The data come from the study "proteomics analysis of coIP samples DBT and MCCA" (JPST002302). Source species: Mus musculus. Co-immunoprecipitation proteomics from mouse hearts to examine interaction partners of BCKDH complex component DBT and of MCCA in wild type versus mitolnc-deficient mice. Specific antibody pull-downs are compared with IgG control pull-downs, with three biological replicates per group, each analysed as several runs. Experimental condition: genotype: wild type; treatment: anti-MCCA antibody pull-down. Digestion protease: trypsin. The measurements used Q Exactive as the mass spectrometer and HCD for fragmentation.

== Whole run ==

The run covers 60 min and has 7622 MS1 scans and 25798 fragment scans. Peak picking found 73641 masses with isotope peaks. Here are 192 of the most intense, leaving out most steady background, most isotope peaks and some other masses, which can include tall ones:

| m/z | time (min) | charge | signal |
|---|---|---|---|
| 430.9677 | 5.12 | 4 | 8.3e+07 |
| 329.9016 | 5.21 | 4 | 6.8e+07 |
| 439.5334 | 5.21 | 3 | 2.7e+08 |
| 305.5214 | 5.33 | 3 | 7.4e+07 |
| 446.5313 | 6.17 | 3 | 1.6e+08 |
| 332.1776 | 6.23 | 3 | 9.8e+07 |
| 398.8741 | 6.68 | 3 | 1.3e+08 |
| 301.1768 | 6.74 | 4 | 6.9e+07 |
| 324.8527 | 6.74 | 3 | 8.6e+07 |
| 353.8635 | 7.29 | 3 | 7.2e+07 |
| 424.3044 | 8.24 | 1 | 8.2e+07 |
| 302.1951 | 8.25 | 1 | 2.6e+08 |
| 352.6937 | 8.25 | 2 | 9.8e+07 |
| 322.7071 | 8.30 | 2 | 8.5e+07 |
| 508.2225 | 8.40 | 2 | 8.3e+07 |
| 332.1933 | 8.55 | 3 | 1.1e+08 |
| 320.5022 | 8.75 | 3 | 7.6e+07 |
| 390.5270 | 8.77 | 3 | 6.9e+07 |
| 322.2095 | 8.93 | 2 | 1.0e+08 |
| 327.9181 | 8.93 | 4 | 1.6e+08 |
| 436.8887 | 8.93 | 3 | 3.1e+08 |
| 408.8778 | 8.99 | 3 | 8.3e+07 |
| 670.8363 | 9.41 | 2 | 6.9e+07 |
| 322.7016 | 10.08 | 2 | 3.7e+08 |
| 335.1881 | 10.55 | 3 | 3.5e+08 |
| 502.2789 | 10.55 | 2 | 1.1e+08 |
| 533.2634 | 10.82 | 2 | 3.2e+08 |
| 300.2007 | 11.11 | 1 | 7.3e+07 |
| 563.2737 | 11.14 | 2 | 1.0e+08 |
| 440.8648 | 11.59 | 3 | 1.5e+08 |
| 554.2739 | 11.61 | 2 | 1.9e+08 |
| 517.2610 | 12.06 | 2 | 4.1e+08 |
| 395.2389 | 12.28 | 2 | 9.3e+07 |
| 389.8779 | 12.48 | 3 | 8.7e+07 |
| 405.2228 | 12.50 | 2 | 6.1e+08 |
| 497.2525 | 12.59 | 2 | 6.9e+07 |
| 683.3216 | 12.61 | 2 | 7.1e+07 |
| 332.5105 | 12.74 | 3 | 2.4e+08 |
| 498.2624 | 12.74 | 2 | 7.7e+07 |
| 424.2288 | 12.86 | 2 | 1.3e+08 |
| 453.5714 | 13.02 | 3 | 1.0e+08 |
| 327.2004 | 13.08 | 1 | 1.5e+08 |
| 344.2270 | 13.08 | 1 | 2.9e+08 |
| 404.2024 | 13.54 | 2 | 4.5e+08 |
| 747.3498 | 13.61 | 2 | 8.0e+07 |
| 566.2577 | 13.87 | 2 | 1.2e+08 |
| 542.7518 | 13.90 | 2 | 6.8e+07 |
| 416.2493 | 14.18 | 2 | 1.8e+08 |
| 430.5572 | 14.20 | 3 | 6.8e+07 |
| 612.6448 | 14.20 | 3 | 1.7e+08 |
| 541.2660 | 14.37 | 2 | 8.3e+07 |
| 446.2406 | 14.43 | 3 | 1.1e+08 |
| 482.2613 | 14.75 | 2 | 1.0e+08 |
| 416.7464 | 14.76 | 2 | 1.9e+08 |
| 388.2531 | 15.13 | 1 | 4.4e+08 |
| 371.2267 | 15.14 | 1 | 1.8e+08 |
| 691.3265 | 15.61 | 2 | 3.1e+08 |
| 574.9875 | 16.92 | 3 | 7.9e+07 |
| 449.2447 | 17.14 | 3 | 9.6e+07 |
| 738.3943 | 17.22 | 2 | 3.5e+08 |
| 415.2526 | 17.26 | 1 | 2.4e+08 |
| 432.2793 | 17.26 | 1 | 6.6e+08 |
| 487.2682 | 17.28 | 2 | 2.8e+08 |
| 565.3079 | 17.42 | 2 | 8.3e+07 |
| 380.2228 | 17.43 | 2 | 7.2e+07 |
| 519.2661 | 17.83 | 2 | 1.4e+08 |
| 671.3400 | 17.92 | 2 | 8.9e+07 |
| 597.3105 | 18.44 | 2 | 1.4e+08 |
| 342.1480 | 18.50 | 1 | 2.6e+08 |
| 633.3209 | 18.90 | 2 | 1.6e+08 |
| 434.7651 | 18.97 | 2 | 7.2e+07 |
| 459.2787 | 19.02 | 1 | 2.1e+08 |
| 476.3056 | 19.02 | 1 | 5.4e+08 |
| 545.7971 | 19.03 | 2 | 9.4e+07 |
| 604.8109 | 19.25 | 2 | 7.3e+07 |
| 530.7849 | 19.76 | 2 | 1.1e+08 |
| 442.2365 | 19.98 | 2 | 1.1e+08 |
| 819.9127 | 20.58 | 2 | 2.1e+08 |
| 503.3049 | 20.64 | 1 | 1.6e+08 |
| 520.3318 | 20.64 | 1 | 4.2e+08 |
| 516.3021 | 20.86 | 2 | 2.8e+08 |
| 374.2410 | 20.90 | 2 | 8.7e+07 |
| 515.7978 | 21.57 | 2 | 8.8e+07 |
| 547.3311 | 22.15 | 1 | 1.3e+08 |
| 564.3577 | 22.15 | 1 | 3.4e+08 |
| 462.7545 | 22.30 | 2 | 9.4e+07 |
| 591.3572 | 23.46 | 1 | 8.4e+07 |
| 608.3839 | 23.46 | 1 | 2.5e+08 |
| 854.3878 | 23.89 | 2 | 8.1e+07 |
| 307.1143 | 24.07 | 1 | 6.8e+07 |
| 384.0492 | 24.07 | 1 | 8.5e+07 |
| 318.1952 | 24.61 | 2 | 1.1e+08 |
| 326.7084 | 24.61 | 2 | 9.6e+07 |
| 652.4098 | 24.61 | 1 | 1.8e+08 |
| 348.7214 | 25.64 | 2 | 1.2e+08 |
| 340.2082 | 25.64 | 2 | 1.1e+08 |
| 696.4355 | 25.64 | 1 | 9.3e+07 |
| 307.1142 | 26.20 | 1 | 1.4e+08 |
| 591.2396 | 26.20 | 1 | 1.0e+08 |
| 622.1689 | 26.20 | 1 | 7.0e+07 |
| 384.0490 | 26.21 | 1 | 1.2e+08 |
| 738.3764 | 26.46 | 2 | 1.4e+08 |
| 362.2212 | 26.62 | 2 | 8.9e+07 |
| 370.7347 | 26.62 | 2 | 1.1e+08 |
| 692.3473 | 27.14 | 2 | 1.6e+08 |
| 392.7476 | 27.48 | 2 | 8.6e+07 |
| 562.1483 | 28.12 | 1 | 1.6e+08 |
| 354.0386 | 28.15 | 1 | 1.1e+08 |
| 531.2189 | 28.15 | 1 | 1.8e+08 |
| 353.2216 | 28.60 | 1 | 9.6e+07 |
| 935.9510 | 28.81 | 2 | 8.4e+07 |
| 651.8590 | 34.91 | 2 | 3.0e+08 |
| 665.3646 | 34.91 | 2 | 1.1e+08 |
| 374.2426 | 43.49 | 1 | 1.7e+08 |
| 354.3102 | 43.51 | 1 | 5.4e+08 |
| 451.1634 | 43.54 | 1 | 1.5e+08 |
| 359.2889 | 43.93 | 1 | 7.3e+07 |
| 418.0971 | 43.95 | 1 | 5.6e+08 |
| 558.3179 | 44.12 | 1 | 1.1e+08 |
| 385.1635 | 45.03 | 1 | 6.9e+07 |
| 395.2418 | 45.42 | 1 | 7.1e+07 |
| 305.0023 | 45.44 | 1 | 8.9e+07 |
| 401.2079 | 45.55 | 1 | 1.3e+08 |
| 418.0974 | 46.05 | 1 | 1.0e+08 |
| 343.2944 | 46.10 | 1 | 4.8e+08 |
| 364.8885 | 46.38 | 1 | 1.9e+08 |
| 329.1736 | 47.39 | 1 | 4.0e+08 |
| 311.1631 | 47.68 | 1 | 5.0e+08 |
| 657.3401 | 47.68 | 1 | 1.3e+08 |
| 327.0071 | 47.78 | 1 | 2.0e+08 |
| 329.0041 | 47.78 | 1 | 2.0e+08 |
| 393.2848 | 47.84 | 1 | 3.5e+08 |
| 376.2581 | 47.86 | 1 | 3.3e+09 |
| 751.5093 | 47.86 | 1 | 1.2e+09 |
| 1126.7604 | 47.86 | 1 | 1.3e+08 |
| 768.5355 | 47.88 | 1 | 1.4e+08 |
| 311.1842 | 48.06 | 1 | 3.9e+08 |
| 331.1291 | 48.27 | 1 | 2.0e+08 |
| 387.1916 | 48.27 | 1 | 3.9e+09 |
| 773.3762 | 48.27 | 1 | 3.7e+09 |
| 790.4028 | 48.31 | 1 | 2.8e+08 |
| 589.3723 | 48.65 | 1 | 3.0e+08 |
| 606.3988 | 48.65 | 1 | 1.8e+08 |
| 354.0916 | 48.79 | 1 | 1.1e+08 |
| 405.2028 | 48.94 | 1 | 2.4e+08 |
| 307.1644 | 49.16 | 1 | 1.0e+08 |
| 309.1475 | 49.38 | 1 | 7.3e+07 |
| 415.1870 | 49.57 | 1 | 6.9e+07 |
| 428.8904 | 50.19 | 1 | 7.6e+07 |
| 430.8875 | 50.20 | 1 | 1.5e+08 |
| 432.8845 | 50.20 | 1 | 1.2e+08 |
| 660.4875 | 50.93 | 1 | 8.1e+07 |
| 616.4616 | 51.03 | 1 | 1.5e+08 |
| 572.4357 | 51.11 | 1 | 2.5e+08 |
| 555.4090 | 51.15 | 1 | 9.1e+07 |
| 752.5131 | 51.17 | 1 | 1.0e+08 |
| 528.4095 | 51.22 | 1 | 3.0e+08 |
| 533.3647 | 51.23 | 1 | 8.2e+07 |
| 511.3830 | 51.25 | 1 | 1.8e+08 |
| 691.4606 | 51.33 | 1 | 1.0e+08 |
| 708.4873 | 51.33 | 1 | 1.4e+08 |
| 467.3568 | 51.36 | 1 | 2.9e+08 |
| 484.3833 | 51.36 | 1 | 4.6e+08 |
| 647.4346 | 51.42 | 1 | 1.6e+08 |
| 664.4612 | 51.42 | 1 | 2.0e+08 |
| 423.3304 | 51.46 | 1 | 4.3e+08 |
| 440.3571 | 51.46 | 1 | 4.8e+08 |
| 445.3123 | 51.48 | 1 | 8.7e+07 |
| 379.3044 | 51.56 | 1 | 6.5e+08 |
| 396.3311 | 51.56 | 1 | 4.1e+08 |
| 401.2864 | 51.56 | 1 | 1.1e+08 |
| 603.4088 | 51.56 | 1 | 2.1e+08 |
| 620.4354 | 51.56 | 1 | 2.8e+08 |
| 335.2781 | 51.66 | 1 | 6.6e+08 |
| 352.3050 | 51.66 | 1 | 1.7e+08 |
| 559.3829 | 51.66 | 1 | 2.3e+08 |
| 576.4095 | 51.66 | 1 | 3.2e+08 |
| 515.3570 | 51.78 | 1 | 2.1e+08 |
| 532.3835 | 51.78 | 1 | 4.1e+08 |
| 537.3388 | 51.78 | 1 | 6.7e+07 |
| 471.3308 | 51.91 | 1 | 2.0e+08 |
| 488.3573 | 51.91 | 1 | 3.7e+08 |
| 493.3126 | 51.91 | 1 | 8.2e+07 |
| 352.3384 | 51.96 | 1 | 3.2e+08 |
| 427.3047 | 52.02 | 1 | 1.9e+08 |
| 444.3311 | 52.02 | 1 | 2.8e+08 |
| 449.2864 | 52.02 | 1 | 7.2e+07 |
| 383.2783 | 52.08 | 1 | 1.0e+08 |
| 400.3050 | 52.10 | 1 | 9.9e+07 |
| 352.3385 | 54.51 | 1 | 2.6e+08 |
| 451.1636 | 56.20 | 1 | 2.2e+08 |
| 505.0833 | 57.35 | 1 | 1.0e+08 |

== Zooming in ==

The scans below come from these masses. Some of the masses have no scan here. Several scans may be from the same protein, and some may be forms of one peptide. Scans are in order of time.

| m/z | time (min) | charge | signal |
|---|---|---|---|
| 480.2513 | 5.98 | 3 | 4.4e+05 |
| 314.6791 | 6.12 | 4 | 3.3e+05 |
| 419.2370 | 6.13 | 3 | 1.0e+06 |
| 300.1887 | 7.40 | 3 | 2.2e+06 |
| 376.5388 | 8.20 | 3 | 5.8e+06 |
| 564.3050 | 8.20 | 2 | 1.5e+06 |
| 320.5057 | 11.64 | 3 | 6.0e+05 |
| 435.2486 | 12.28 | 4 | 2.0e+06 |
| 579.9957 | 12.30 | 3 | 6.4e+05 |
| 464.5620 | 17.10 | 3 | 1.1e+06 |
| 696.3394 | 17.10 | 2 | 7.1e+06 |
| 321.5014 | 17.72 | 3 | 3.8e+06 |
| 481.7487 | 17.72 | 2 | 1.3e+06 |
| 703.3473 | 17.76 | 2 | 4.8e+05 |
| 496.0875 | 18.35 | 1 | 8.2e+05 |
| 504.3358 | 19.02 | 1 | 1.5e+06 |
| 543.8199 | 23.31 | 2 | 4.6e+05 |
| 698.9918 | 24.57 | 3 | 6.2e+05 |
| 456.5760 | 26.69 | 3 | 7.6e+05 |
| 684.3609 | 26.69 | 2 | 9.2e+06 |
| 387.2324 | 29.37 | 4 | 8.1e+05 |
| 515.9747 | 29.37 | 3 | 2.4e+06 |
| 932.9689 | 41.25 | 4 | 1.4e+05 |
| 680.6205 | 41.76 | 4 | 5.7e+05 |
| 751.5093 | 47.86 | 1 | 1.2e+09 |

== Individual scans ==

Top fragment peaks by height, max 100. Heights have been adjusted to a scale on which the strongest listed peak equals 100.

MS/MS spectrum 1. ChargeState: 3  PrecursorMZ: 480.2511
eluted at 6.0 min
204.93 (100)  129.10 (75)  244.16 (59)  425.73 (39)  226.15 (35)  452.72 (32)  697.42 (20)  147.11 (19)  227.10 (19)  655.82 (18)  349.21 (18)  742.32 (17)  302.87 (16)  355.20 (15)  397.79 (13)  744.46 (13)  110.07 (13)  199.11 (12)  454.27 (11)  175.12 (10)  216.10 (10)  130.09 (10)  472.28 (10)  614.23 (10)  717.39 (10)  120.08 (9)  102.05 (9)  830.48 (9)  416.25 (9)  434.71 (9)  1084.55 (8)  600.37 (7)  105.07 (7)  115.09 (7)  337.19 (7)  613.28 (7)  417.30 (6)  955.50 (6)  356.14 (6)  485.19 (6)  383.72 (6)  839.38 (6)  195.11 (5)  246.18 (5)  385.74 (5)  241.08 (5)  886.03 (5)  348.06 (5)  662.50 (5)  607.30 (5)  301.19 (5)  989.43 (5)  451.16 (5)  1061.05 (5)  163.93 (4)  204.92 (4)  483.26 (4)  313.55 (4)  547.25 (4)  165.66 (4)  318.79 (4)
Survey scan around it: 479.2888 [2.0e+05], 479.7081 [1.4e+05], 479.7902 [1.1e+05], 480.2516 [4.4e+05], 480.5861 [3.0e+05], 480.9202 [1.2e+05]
Rank 1: KPEEEEPKVEPK, probability 99%
Protein: Titin (Ttn, A2ASS6)
Annotated peaks: imm(E) at 102.05; b2-17^2 at 105.07; y1-18 at 129.10; y1-17 at 130.09; y1 at 147.11; b2 at 226.15; y2 at 244.16; b3-18 at 337.19; y6^2 at 349.21; b3 at 355.20; internal-PEE at 356.14; y4-18 at 454.27; y4 at 472.28; internal-PEEE at 485.19; y5 at 600.37; y10^2 at 607.30; b5 at 613.28; internal-PEEEE at 614.23; y11^2 at 655.82; y6 at 697.42; b6 at 742.32; b7 at 839.38; y8 at 955.50; y9 at 1084.55

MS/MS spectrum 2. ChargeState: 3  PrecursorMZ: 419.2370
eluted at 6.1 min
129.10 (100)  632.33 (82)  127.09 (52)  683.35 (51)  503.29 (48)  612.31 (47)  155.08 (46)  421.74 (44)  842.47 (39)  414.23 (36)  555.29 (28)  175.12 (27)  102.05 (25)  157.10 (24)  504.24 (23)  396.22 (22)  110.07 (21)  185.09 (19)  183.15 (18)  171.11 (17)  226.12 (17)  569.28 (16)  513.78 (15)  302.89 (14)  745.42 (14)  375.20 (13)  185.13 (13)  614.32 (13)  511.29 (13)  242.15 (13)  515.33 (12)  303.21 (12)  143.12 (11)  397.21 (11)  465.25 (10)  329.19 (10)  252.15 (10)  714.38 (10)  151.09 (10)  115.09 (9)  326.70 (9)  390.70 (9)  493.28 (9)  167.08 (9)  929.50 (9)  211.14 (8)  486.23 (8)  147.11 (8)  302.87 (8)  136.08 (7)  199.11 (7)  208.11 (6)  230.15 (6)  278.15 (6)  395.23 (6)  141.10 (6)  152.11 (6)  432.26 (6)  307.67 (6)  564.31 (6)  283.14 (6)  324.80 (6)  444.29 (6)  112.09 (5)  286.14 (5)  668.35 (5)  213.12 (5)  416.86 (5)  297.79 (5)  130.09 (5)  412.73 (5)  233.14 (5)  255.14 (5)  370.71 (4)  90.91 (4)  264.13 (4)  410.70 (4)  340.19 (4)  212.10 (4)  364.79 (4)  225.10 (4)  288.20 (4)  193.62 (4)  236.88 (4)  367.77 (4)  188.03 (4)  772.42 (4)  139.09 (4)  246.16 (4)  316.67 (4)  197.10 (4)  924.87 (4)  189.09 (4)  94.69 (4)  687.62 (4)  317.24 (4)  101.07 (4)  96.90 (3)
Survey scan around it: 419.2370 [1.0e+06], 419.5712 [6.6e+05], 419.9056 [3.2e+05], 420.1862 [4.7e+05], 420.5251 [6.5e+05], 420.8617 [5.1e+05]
Rank 1: KTPSPIEAERK, probability 99%
Protein: Titin (Ttn, A2ASS6)
Annotated peaks: imm(E) at 102.05; imm(R-17) at 112.09; y1-18 at 129.10; y1-17 at 130.09; y1 at 147.11; y2^2 at 152.11; b4-17^2 at 199.11; b2-17 at 213.12; b2 at 230.15; y4^2 at 252.15; internal-TPS at 286.14; y2 at 303.21; y5-18^2 at 307.67; y5^2 at 316.67; internal-PIE at 340.19; internal-PSPI at 395.23; b4-18 at 396.22; b4-17 at 397.21; b4 at 414.23; y7^2 at 421.74; y3 at 432.26; y8^2 at 465.25; internal-EAER at 486.23; b5-18 at 493.28; y4 at 503.29; b5 at 511.29; y9^2 at 513.78; y10^2 at 564.31; y5-18 at 614.32; y5 at 632.33; y6 at 745.42; y7 at 842.47; y8 at 929.50

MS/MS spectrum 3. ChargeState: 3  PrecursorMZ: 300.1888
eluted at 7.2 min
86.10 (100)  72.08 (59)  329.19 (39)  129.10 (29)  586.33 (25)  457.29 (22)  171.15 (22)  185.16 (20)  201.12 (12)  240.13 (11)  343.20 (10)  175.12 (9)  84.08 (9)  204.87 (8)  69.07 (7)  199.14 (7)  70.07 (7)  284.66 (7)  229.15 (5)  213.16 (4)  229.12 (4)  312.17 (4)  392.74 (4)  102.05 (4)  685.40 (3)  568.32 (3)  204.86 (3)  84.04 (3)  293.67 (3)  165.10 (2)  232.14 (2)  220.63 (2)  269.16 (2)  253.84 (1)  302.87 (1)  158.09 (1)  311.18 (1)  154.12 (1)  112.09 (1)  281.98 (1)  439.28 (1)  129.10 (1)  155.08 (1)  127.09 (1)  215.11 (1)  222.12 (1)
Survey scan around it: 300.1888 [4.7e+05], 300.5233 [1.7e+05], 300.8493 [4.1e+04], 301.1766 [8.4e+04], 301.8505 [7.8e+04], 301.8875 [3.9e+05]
Rank 1: IVVEKPGR at M+1, probability 99%
Protein: Titin (Ttn, A2ASS6)
Annotated peaks: imm(P) at 70.07; imm(V) at 72.08; imm(E-18) at 84.04; imm(K-17) at 84.08; imm(L/I) at 86.10; imm(E) at 102.05; imm(R-17) at 112.09; internal-PG-28 at 127.09; internal-PG at 155.08; y1-17 at 158.09; y3^2 at 165.10; internal-VV-28 at 171.15; y1 at 175.12; a2 at 185.16; internal-VV at 199.14; internal-VE-28 at 201.12; b2 at 213.16; y2-17 at 215.11; y4-17^2 at 220.63; internal-VE at 229.12; y4^2 at 229.15; y2 at 232.14; y5-18^2 at 284.66; y5^2 at 293.67; y3-18 at 311.18; y3-17 at 312.17; y3 at 329.19; y6^2 at 343.20; y7^2 at 392.74; y4-18 at 439.28; y4 at 457.29; y5-18 at 568.32; y5 at 586.33; y6 at 685.40

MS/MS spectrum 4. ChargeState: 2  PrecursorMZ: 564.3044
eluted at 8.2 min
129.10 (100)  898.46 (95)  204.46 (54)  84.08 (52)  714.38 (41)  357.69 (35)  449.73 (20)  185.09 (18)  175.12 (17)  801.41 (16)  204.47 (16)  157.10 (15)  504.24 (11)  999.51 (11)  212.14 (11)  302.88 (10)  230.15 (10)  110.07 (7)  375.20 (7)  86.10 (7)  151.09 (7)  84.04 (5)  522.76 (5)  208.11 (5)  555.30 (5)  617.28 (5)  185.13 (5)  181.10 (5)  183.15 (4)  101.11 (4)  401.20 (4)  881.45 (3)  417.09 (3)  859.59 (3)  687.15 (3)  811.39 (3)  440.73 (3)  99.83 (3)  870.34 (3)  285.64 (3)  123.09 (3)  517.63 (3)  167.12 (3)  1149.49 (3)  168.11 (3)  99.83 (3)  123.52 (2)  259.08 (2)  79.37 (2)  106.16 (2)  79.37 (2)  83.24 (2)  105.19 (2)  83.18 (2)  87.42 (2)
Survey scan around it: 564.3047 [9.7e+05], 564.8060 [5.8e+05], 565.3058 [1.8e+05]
Relative to scan 2, the neutral mass is about 128.09 Da lighter. Shared peaks include that scan's b2. Moved by the same mass, divided by the ion's charge: scan 2's y2 to 175.12 (y1 here), y4 to 375.20 (y3 here), y5 to 504.24 (y4 here), y7 to 714.38 (y6 here), y7^2 to 357.69 (y6^2 here).
Rank 1: KTPSPIEAER, probability 99%
Protein: Titin (Ttn, A2ASS6)
Annotated peaks: imm(E-18) at 84.04; imm(K-17) at 84.08; imm(L/I) at 86.10; a1 at 101.11; internal-PS-28 at 157.10; y1 at 175.12; internal-PS at 185.09; b2-18 at 212.14; b2 at 230.15; y6^2 at 357.69; y3 at 375.20; y7^2 at 401.20; y8-18^2 at 440.73; y8^2 at 449.73; y4 at 504.24; precursor-18^2 at 555.30; y6 at 714.38; y7 at 801.41; y8 at 898.46; y9 at 999.51

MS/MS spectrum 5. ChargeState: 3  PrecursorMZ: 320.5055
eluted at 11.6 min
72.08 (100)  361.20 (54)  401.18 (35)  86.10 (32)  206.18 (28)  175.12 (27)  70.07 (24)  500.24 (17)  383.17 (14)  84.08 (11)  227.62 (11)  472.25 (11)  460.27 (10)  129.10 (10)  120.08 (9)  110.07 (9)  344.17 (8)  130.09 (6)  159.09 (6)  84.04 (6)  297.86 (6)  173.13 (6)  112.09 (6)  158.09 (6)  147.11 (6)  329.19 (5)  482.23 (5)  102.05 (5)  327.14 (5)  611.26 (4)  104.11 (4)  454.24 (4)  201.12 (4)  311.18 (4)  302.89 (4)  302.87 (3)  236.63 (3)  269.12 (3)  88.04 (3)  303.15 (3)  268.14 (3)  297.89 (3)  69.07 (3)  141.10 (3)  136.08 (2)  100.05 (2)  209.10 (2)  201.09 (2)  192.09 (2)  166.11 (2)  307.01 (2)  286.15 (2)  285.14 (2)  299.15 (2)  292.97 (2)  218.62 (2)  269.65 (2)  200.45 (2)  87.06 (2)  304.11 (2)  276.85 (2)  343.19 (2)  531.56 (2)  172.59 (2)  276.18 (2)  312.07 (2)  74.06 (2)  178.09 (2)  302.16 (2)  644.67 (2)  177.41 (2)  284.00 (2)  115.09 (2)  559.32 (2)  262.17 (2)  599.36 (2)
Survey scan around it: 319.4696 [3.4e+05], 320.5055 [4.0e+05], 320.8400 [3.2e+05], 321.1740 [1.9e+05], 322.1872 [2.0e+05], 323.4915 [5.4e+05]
Rank 1: ERDVVWR, probability 98%
Protein: Titin (Ttn, A2ASS6)
Annotated peaks: imm(V) at 72.08; imm(E-18) at 84.04; imm(D) at 88.04; a1 at 102.05; imm(R-17) at 112.09; y1-17 at 158.09; imm(W) at 159.09; y2-17^2 at 172.59; y1 at 175.12; b3-18^2 at 192.09; b3^2 at 201.09; b2-18 at 268.14; b2-17 at 269.12; b2 at 286.15; y2-18 at 343.19; y2-17 at 344.17; y2 at 361.20; b3-18 at 383.17; b3 at 401.18; y3 at 460.27; a4 at 472.25; b4-18 at 482.23; b4 at 500.24

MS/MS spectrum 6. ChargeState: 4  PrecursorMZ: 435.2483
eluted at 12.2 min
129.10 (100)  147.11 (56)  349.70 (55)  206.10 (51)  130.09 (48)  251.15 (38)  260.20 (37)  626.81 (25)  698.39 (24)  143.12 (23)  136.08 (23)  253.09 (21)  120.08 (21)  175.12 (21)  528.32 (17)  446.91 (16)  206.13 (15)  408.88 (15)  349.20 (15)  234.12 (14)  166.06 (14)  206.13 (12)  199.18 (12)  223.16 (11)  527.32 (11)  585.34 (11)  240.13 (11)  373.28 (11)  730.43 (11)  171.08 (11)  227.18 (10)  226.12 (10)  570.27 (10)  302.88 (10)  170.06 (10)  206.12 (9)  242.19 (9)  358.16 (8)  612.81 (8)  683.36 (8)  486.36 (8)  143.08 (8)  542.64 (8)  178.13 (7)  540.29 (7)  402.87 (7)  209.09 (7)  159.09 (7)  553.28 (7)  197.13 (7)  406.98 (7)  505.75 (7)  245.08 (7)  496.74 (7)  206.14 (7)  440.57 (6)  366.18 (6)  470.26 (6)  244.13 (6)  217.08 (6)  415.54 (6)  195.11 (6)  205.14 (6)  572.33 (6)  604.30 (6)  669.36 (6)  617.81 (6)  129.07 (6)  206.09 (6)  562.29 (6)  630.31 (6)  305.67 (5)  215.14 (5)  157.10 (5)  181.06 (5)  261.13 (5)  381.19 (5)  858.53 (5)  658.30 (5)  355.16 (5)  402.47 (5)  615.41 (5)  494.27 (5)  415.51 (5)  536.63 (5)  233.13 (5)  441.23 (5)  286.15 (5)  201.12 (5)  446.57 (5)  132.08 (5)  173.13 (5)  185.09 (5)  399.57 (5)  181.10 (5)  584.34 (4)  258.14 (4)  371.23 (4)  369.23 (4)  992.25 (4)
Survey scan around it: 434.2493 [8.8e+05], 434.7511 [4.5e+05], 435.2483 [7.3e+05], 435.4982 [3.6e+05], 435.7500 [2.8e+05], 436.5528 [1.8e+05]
Rank 1: LHDKTGVEKDEIILK, probability 99%
Protein: Titin (Ttn, A2ASS6)
Annotated peaks: y1-18 at 129.10; y1-17 at 130.09; y1 at 147.11; a2 at 223.16; internal-TGV-18 at 240.13; y2-18 at 242.19; b2 at 251.15; internal-TGV at 258.14; y2 at 260.20; internal-DEI at 358.16; b3 at 366.18; y3 at 373.28; internal-HDK at 381.19; y14^4 at 406.98; y4 at 486.36; b4 at 494.27; b10-18^2 at 553.28; b10^2 at 562.29; y10^2 at 572.33; y5 at 615.41; b11-18^2 at 617.81; b11^2 at 626.81; b12^2 at 683.36; y6 at 730.43; y7 at 858.53

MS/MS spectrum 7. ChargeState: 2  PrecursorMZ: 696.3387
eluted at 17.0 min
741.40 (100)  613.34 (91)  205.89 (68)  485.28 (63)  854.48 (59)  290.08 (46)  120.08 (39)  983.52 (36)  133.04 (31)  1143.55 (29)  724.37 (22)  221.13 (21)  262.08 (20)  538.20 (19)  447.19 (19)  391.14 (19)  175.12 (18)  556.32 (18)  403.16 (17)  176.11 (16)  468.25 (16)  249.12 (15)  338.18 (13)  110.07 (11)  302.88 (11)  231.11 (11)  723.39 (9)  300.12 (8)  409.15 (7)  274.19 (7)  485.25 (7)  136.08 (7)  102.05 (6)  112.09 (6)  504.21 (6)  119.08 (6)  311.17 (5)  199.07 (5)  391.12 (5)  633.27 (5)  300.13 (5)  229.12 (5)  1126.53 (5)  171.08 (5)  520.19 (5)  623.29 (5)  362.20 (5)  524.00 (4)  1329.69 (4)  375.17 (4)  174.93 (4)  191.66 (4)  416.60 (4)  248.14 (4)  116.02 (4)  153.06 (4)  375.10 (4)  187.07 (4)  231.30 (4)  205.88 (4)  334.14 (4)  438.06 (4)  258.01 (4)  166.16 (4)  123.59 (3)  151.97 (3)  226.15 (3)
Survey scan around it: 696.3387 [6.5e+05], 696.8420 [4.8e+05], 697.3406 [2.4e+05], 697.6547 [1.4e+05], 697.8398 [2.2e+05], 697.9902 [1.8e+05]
Rank 1: FTC(+57.02)EIQGAPNVR, probability 99%
Protein: Titin (Ttn, A2ASS6)
Annotated peaks: imm(E) at 102.05; imm(R-17) at 112.09; imm(F) at 120.08; imm(C(cam)) at 133.04; y1 at 175.12; a2 at 221.13; b2-18 at 231.11; b2 at 249.12; internal-TC(+57.02) at 262.08; y2 at 274.19; internal-C(+57.02)E at 290.08; internal-PNV at 311.17; b3-18 at 391.14; internal-C(+57.02)EI at 403.16; b3 at 409.15; y4-17 at 468.25; y4 at 485.28; internal-TC(+57.02)EI at 504.21; b4-18 at 520.19; b4 at 538.20; y5 at 556.32; y6 at 613.34; b5-18 at 633.27; y7-17 at 724.37; y7 at 741.40; y8 at 854.48; y9 at 983.52; y10-17 at 1126.53; y10 at 1143.55

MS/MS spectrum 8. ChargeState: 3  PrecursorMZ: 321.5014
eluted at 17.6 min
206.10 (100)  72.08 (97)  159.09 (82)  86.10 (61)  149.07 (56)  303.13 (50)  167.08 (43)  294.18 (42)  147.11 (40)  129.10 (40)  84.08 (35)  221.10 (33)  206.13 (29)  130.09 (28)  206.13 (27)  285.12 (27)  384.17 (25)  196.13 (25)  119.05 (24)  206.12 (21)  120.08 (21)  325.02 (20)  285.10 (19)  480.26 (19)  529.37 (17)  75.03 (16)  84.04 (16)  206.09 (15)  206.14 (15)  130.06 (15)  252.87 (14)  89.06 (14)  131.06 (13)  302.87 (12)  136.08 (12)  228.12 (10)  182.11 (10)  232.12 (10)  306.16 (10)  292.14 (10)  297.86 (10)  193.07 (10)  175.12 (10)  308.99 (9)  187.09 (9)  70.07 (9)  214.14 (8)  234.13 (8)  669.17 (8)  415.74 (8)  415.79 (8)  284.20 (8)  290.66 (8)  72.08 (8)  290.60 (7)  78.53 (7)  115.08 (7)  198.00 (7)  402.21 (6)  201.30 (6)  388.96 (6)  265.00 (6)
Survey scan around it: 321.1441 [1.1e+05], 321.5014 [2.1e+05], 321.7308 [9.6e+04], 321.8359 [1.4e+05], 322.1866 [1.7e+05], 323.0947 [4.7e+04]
Rank 1: M(+15.99)HVVWFK, probability 95%
Protein: Titin (Ttn, A2ASS6)
Annotated peaks: imm(V) at 72.08; imm(K-17) at 84.08; imm(F) at 120.08; y1-18 at 129.10; y1-17 at 130.09; y1 at 147.11; imm(W) at 159.09; b2-64 at 221.10; y3-17^2 at 232.12; b2 at 285.10; y2 at 294.18; b3 at 384.17; y3 at 480.26

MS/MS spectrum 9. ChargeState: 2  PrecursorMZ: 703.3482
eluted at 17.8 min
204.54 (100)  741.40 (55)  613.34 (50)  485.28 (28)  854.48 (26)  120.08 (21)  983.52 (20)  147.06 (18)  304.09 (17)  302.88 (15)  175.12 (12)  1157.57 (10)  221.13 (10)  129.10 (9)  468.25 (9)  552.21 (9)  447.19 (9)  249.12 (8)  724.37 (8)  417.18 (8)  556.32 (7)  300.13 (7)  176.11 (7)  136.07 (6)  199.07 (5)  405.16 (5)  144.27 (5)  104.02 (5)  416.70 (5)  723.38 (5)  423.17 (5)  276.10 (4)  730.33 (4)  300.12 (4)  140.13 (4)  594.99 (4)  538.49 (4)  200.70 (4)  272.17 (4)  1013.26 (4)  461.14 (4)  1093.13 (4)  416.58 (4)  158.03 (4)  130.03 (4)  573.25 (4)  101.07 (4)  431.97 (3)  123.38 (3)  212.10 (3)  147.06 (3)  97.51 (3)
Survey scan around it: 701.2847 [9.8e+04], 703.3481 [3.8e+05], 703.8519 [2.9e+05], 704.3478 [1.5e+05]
Compared with scan 7, the neutral mass is about 14.02 Da heavier. The peaks in common include that scan's b2, y1, y4, y5, y6, y7, y8 and y9. Shifted by that mass: scan 7's b3 to 423.17, b4 to 552.21, y10 to 1157.57.
Rank 1: FTC(+71.04)EIQGAPNVR, probability 90%
Protein: Titin (Ttn, A2ASS6)
Annotated peaks: imm(Q) at 101.07; imm(F) at 120.08; y1 at 175.12; internal-PN at 212.10; a2 at 221.13; b2 at 249.12; internal-TC(+71.04) at 276.10; internal-C(+71.04)E at 304.09; b3-18 at 405.16; internal-C(+71.04)EI at 417.18; b3 at 423.17; y4-17 at 468.25; y4 at 485.28; b4 at 552.21; y5 at 556.32; y6 at 613.34; y7-17 at 724.37; y7 at 741.40; y8 at 854.48; y9 at 983.52; y10 at 1157.57

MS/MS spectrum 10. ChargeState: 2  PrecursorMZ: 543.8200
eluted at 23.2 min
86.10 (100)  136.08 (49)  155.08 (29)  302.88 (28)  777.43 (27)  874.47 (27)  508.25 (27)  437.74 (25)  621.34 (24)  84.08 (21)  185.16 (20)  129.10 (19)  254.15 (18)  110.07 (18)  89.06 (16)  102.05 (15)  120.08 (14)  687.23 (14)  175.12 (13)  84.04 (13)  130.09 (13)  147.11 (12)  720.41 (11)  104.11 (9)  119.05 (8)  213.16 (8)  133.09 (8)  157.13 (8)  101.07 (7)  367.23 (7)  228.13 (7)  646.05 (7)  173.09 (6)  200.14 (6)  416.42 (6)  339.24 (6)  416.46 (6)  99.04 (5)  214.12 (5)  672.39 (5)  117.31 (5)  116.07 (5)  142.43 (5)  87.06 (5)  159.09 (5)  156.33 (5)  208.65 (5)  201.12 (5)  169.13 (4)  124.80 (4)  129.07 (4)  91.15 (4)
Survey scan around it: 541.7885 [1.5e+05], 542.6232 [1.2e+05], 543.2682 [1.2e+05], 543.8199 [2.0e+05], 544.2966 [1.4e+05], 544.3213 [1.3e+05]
Rank 1: IVPGVIGLM(+31.99)R, probability 85%
Protein: Titin (Ttn, A2ASS6)
Annotated peaks: imm(L/I) at 86.10; internal-PG at 155.08; y1 at 175.12; a2 at 185.16; b2 at 213.16; internal-VPG at 254.15; a4 at 339.24; b4 at 367.23; y8^2 at 437.74; y4 at 508.25; y5 at 621.34; y6 at 720.41; y7 at 777.43; y8 at 874.47

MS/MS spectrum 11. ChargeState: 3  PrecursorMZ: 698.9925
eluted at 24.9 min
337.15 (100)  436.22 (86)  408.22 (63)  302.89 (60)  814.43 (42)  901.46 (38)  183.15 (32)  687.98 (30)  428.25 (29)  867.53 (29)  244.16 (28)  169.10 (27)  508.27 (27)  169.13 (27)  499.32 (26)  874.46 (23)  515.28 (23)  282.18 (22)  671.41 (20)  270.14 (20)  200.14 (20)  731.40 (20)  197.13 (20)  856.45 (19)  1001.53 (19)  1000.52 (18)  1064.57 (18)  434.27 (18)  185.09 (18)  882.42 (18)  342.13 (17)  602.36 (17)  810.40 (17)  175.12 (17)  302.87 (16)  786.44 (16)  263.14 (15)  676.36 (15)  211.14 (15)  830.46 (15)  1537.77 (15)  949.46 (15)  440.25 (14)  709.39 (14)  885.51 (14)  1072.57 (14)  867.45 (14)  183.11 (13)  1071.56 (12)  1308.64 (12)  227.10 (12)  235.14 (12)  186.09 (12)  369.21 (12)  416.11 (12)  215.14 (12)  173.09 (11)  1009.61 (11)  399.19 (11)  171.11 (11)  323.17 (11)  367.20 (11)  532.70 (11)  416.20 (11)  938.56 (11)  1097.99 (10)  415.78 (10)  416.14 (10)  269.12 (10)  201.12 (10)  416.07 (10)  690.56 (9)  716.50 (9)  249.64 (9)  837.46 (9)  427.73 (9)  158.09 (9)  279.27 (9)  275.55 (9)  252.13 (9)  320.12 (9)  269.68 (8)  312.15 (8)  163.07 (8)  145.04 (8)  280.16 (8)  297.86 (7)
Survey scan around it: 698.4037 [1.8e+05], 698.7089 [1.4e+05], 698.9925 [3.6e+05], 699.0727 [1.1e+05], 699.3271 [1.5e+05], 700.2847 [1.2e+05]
Rank 1: NAM(+15.99)PEDIDEYAVEIEGKR, probability 90%
Protein: Titin (Ttn, A2ASS6)
Annotated peaks: a2 at 158.09; y1 at 175.12; b2 at 186.09; b3-64 at 269.12; y5 at 602.36; y6 at 731.40; y7 at 830.46; y9 at 1064.57; y11 at 1308.64
Probably co-isolated: APPIEPAPTPIAAPVTAPVVGK/3 at m/z 698.40, with b2 at 169.10; y5 at 499.32; b5 at 508.27; y7 at 671.41; b7 at 676.36; y9 at 867.53; b9 at 874.46; y10 at 938.56

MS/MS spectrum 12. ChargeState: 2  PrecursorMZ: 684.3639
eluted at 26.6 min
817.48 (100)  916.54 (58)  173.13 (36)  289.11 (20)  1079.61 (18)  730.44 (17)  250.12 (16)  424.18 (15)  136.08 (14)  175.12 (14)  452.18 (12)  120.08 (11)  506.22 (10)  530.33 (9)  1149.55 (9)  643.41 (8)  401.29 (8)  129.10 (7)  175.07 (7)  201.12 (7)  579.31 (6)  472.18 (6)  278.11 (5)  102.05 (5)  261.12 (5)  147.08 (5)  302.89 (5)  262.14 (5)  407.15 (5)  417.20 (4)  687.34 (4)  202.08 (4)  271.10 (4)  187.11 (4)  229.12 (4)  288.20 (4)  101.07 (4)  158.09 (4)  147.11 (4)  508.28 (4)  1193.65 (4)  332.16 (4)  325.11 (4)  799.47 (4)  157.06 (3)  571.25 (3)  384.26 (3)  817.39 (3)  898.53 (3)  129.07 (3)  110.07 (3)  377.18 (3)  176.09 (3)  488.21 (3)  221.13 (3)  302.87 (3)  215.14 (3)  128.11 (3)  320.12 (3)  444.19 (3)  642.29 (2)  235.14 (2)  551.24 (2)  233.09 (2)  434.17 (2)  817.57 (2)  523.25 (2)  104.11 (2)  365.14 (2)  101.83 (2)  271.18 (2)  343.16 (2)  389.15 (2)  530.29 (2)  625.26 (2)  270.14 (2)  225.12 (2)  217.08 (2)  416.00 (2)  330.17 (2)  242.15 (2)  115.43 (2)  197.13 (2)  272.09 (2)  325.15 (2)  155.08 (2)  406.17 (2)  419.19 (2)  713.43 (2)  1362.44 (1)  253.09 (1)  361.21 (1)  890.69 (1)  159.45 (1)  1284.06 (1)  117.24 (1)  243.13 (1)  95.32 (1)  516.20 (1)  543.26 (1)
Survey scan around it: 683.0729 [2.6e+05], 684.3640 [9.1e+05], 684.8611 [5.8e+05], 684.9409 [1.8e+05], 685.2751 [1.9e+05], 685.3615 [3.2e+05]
Rank 1: SSNYVSSLEILR, probability 99%
Protein: Titin (Ttn, A2ASS6)
Annotated peaks: imm(E) at 102.05; imm(Y) at 136.08; a2 at 147.08; b2-18 at 157.06; y1-17 at 158.09; internal-SL-28 at 173.13; b2 at 175.07; y1 at 175.12; internal-VS at 187.11; internal-SL at 201.12; internal-SN at 202.08; internal-LE-28 at 215.14; internal-LE-18 at 225.12; internal-LE at 243.13; internal-NY-28 at 250.12; a3 at 261.12; b3-18 at 271.10; y2-17 at 271.18; b3-17 at 272.09; internal-NY at 278.11; y2 at 288.20; b3 at 289.11; internal-SLE at 330.17; internal-SNY at 365.14; internal-NYV at 377.18; y3-17 at 384.26; y3 at 401.29; internal-SSLE at 417.20; a4 at 424.18; b4-18 at 434.17; b4 at 452.18; a5 at 523.25; y4 at 530.33; b5 at 551.24; y5 at 643.41; y6 at 730.44; y7-18 at 799.47; y7 at 817.48; y8-18 at 898.53; y8 at 916.54; y9 at 1079.61; y10 at 1193.65

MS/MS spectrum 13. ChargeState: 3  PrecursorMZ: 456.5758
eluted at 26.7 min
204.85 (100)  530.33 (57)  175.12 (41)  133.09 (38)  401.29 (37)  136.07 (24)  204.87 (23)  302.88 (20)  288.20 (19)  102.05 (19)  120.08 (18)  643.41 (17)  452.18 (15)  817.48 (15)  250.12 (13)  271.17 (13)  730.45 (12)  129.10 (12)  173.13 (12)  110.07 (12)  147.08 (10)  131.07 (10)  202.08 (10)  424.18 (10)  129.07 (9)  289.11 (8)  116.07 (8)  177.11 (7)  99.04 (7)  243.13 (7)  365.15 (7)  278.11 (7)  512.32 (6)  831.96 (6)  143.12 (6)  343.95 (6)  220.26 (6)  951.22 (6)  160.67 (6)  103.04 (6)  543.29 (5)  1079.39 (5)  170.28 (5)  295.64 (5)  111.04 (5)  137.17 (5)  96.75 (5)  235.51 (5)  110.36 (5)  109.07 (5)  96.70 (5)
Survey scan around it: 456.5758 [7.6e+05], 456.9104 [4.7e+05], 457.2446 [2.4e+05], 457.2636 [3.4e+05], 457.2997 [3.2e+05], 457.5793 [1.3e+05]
Same neutral mass as scan 12, at another charge and at about the same time. Recurring here: that scan's b4, y1, y2, y3, y4, y5, y6 and y7.
Rank 1: SSNYVSSLEILR, probability 99%
Protein: Titin (Ttn, A2ASS6)
Annotated peaks: imm(E) at 102.05; imm(Y) at 136.07; a2 at 147.08; y1 at 175.12; y2-17 at 271.17; y2 at 288.20; b3 at 289.11; internal-SNY at 365.15; y3 at 401.29; a4 at 424.18; b4 at 452.18; y4-18 at 512.32; y4 at 530.33; y5 at 643.41; y6 at 730.45; y7 at 817.48

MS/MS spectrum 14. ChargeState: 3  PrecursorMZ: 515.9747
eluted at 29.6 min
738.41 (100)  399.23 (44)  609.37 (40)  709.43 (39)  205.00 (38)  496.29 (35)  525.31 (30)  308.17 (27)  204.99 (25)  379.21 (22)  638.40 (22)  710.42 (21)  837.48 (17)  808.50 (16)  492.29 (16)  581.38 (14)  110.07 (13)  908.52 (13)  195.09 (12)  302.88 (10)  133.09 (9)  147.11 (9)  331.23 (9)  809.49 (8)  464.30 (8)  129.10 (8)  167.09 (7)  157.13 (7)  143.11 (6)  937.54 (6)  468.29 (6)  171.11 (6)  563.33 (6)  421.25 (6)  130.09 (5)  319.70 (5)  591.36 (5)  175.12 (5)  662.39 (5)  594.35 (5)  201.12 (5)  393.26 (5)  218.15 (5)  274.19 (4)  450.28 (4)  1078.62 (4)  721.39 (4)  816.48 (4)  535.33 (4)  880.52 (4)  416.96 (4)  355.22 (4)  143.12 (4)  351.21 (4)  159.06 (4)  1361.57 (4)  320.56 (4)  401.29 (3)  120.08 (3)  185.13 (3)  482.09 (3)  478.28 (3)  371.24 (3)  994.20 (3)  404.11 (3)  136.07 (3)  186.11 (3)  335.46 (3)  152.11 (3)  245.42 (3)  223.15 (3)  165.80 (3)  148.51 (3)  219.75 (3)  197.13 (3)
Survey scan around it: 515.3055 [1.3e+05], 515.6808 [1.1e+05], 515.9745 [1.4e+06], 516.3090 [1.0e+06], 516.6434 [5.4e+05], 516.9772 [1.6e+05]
Rank 1: RIEPLEVALGHLAK, probability 99%
Protein: Titin (Ttn, A2ASS6)
Annotated peaks: imm(H) at 110.07; y1-18 at 129.10; y1-17 at 130.09; internal-VA-28 at 143.12; y1 at 147.11; internal-AL-28 at 157.13; internal-GH-28 at 167.09; internal-VA at 171.11; internal-AL at 185.13; internal-GH at 195.09; y2-17 at 201.12; y2 at 218.15; internal-LGH at 308.17; y6^2 at 319.70; y3 at 331.23; y7^2 at 355.22; a3 at 371.24; internal-ALGH at 379.21; b3 at 399.23; internal-LGHL at 421.25; y4-18 at 450.28; y4 at 468.29; b4-18 at 478.28; b4 at 496.29; y5 at 525.31; a5 at 581.38; b5-18 at 591.36; b5 at 609.37; y6 at 638.40; y7 at 709.43; a6 at 710.42; b6 at 738.41; y8 at 808.50; b7 at 837.48; a8 at 880.52; b8 at 908.52; y9 at 937.54; b10 at 1078.62

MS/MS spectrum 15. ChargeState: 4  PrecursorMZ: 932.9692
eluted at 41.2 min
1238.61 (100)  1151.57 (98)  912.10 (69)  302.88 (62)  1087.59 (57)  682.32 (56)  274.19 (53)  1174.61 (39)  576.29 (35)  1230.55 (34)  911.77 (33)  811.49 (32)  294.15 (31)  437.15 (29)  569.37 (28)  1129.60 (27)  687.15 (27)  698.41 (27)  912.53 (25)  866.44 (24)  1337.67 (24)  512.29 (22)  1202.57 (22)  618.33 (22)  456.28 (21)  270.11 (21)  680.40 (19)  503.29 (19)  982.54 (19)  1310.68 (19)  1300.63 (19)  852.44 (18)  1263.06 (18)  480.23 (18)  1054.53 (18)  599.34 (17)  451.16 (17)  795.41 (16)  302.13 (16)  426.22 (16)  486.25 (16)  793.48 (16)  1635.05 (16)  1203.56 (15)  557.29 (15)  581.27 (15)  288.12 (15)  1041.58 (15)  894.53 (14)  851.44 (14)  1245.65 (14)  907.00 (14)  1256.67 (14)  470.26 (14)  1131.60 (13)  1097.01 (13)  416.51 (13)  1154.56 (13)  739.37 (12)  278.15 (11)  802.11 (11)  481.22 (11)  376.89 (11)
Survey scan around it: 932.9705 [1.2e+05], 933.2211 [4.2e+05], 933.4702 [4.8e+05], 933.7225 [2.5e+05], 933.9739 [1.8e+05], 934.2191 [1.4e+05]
Rank 1: EIKDIVLTEAESVGSSAIFEC(+57.02)LVSPSTAITTWM(+15.99)K, probability 90%
Protein: Titin (Ttn, A2ASS6)
Annotated peaks: internal-AES-18 at 270.11; internal-AES at 288.12; y2 at 294.15; internal-TEA at 302.13; internal-FEC(+57.02) at 437.15; internal-KDIV at 456.28; internal-PSTAI at 470.26; y3 at 480.23; b4 at 486.25; b9-18^2 at 512.29; y10^2 at 576.29; y4 at 581.27; b5 at 599.34; y5-64 at 618.33; b6-18 at 680.40; y5 at 682.32; b6 at 698.41; b7-18 at 793.48; y6 at 795.41; b7 at 811.49; y7 at 866.44; b8-18 at 894.53; b8 at 912.53; b9 at 1041.58; y9 at 1054.53; y10 at 1151.57; y11-64 at 1174.61; y11 at 1238.61; b12-18 at 1310.68; y12 at 1337.67

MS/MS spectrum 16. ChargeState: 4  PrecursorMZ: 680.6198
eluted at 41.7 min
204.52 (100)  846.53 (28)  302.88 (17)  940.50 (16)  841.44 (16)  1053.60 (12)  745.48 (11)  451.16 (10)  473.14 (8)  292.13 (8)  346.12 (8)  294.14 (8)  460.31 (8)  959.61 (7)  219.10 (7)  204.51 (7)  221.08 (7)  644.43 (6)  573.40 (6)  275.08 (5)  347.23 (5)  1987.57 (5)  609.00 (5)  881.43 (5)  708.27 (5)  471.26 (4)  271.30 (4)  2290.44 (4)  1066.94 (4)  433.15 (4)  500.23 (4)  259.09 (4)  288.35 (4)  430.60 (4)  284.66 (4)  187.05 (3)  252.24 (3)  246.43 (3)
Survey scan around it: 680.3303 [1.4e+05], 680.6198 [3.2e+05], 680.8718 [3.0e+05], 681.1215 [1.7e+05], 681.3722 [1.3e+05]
Rank 1: VKLDQAGEVLYQAC(+57.02)NAITTAILTVK, probability 90%
Protein: Titin (Ttn, A2ASS6)
Annotated peaks: internal-AC(+57.02)N at 346.12; y3 at 347.23; y4 at 460.31; y5 at 573.40; y6 at 644.43; y7 at 745.48; b8 at 841.44; y8 at 846.53; b9 at 940.50; y9 at 959.61; b10 at 1053.60

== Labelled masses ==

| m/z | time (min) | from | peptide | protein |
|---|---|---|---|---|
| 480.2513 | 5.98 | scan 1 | KPEEEEPKVEPK | Ttn |
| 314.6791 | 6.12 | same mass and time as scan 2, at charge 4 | KTPSPIEAERK | Ttn |
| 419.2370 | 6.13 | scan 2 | KTPSPIEAERK | Ttn |
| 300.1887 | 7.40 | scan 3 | IVVEKPGR at M+1 | Ttn |
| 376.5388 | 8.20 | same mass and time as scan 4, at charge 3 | KTPSPIEAER | Ttn |
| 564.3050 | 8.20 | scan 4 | KTPSPIEAER | Ttn |
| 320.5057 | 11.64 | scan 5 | ERDVVWR | Ttn |
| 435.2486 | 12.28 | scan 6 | LHDKTGVEKDEIILK | Ttn |
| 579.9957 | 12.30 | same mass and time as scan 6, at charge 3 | LHDKTGVEKDEIILK | Ttn |
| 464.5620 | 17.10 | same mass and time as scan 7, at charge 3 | FTC(+57.02)EIQGAPNVR | Ttn |
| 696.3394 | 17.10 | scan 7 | FTC(+57.02)EIQGAPNVR | Ttn |
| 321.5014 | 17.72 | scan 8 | M(+15.99)HVVWFK | Ttn |
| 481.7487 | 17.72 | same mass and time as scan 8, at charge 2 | M(+15.99)HVVWFK | Ttn |
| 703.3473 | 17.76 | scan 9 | FTC(+71.04)EIQGAPNVR | Ttn |
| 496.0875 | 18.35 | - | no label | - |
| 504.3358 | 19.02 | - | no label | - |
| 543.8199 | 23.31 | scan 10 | IVPGVIGLM(+31.99)R | Ttn |
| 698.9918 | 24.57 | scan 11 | NAM(+15.99)PEDIDEYAVEIEGKR | Ttn |
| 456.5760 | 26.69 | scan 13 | SSNYVSSLEILR | Ttn |
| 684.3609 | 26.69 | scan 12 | SSNYVSSLEILR | Ttn |
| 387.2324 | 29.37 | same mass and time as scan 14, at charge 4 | RIEPLEVALGHLAK | Ttn |
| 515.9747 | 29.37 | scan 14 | RIEPLEVALGHLAK | Ttn |
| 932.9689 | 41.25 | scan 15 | EIKDIVLTEAESVGSSAIFEC(+57.02)LVSPSTAITTWM(+15.99)K | Ttn |
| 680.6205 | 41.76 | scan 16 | VKLDQAGEVLYQAC(+57.02)NAITTAILTVK | Ttn |
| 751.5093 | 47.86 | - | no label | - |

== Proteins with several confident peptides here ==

- Scans 1, 2, 3, 4, 5, 6, 7, 8, 9, 10, 11, 12, 13, 14, 15 and 16: 14 peptides of Titin (Ttn, A2ASS6). These scans cover residues 4349-4374, 4394-4405, 12747-12758, 12868-12878, 12909-12942, 13028-13034, 13039-13056, 13157-13174, 13247-13271, 13391-13397 and 13458-13472 of its 35213 residues.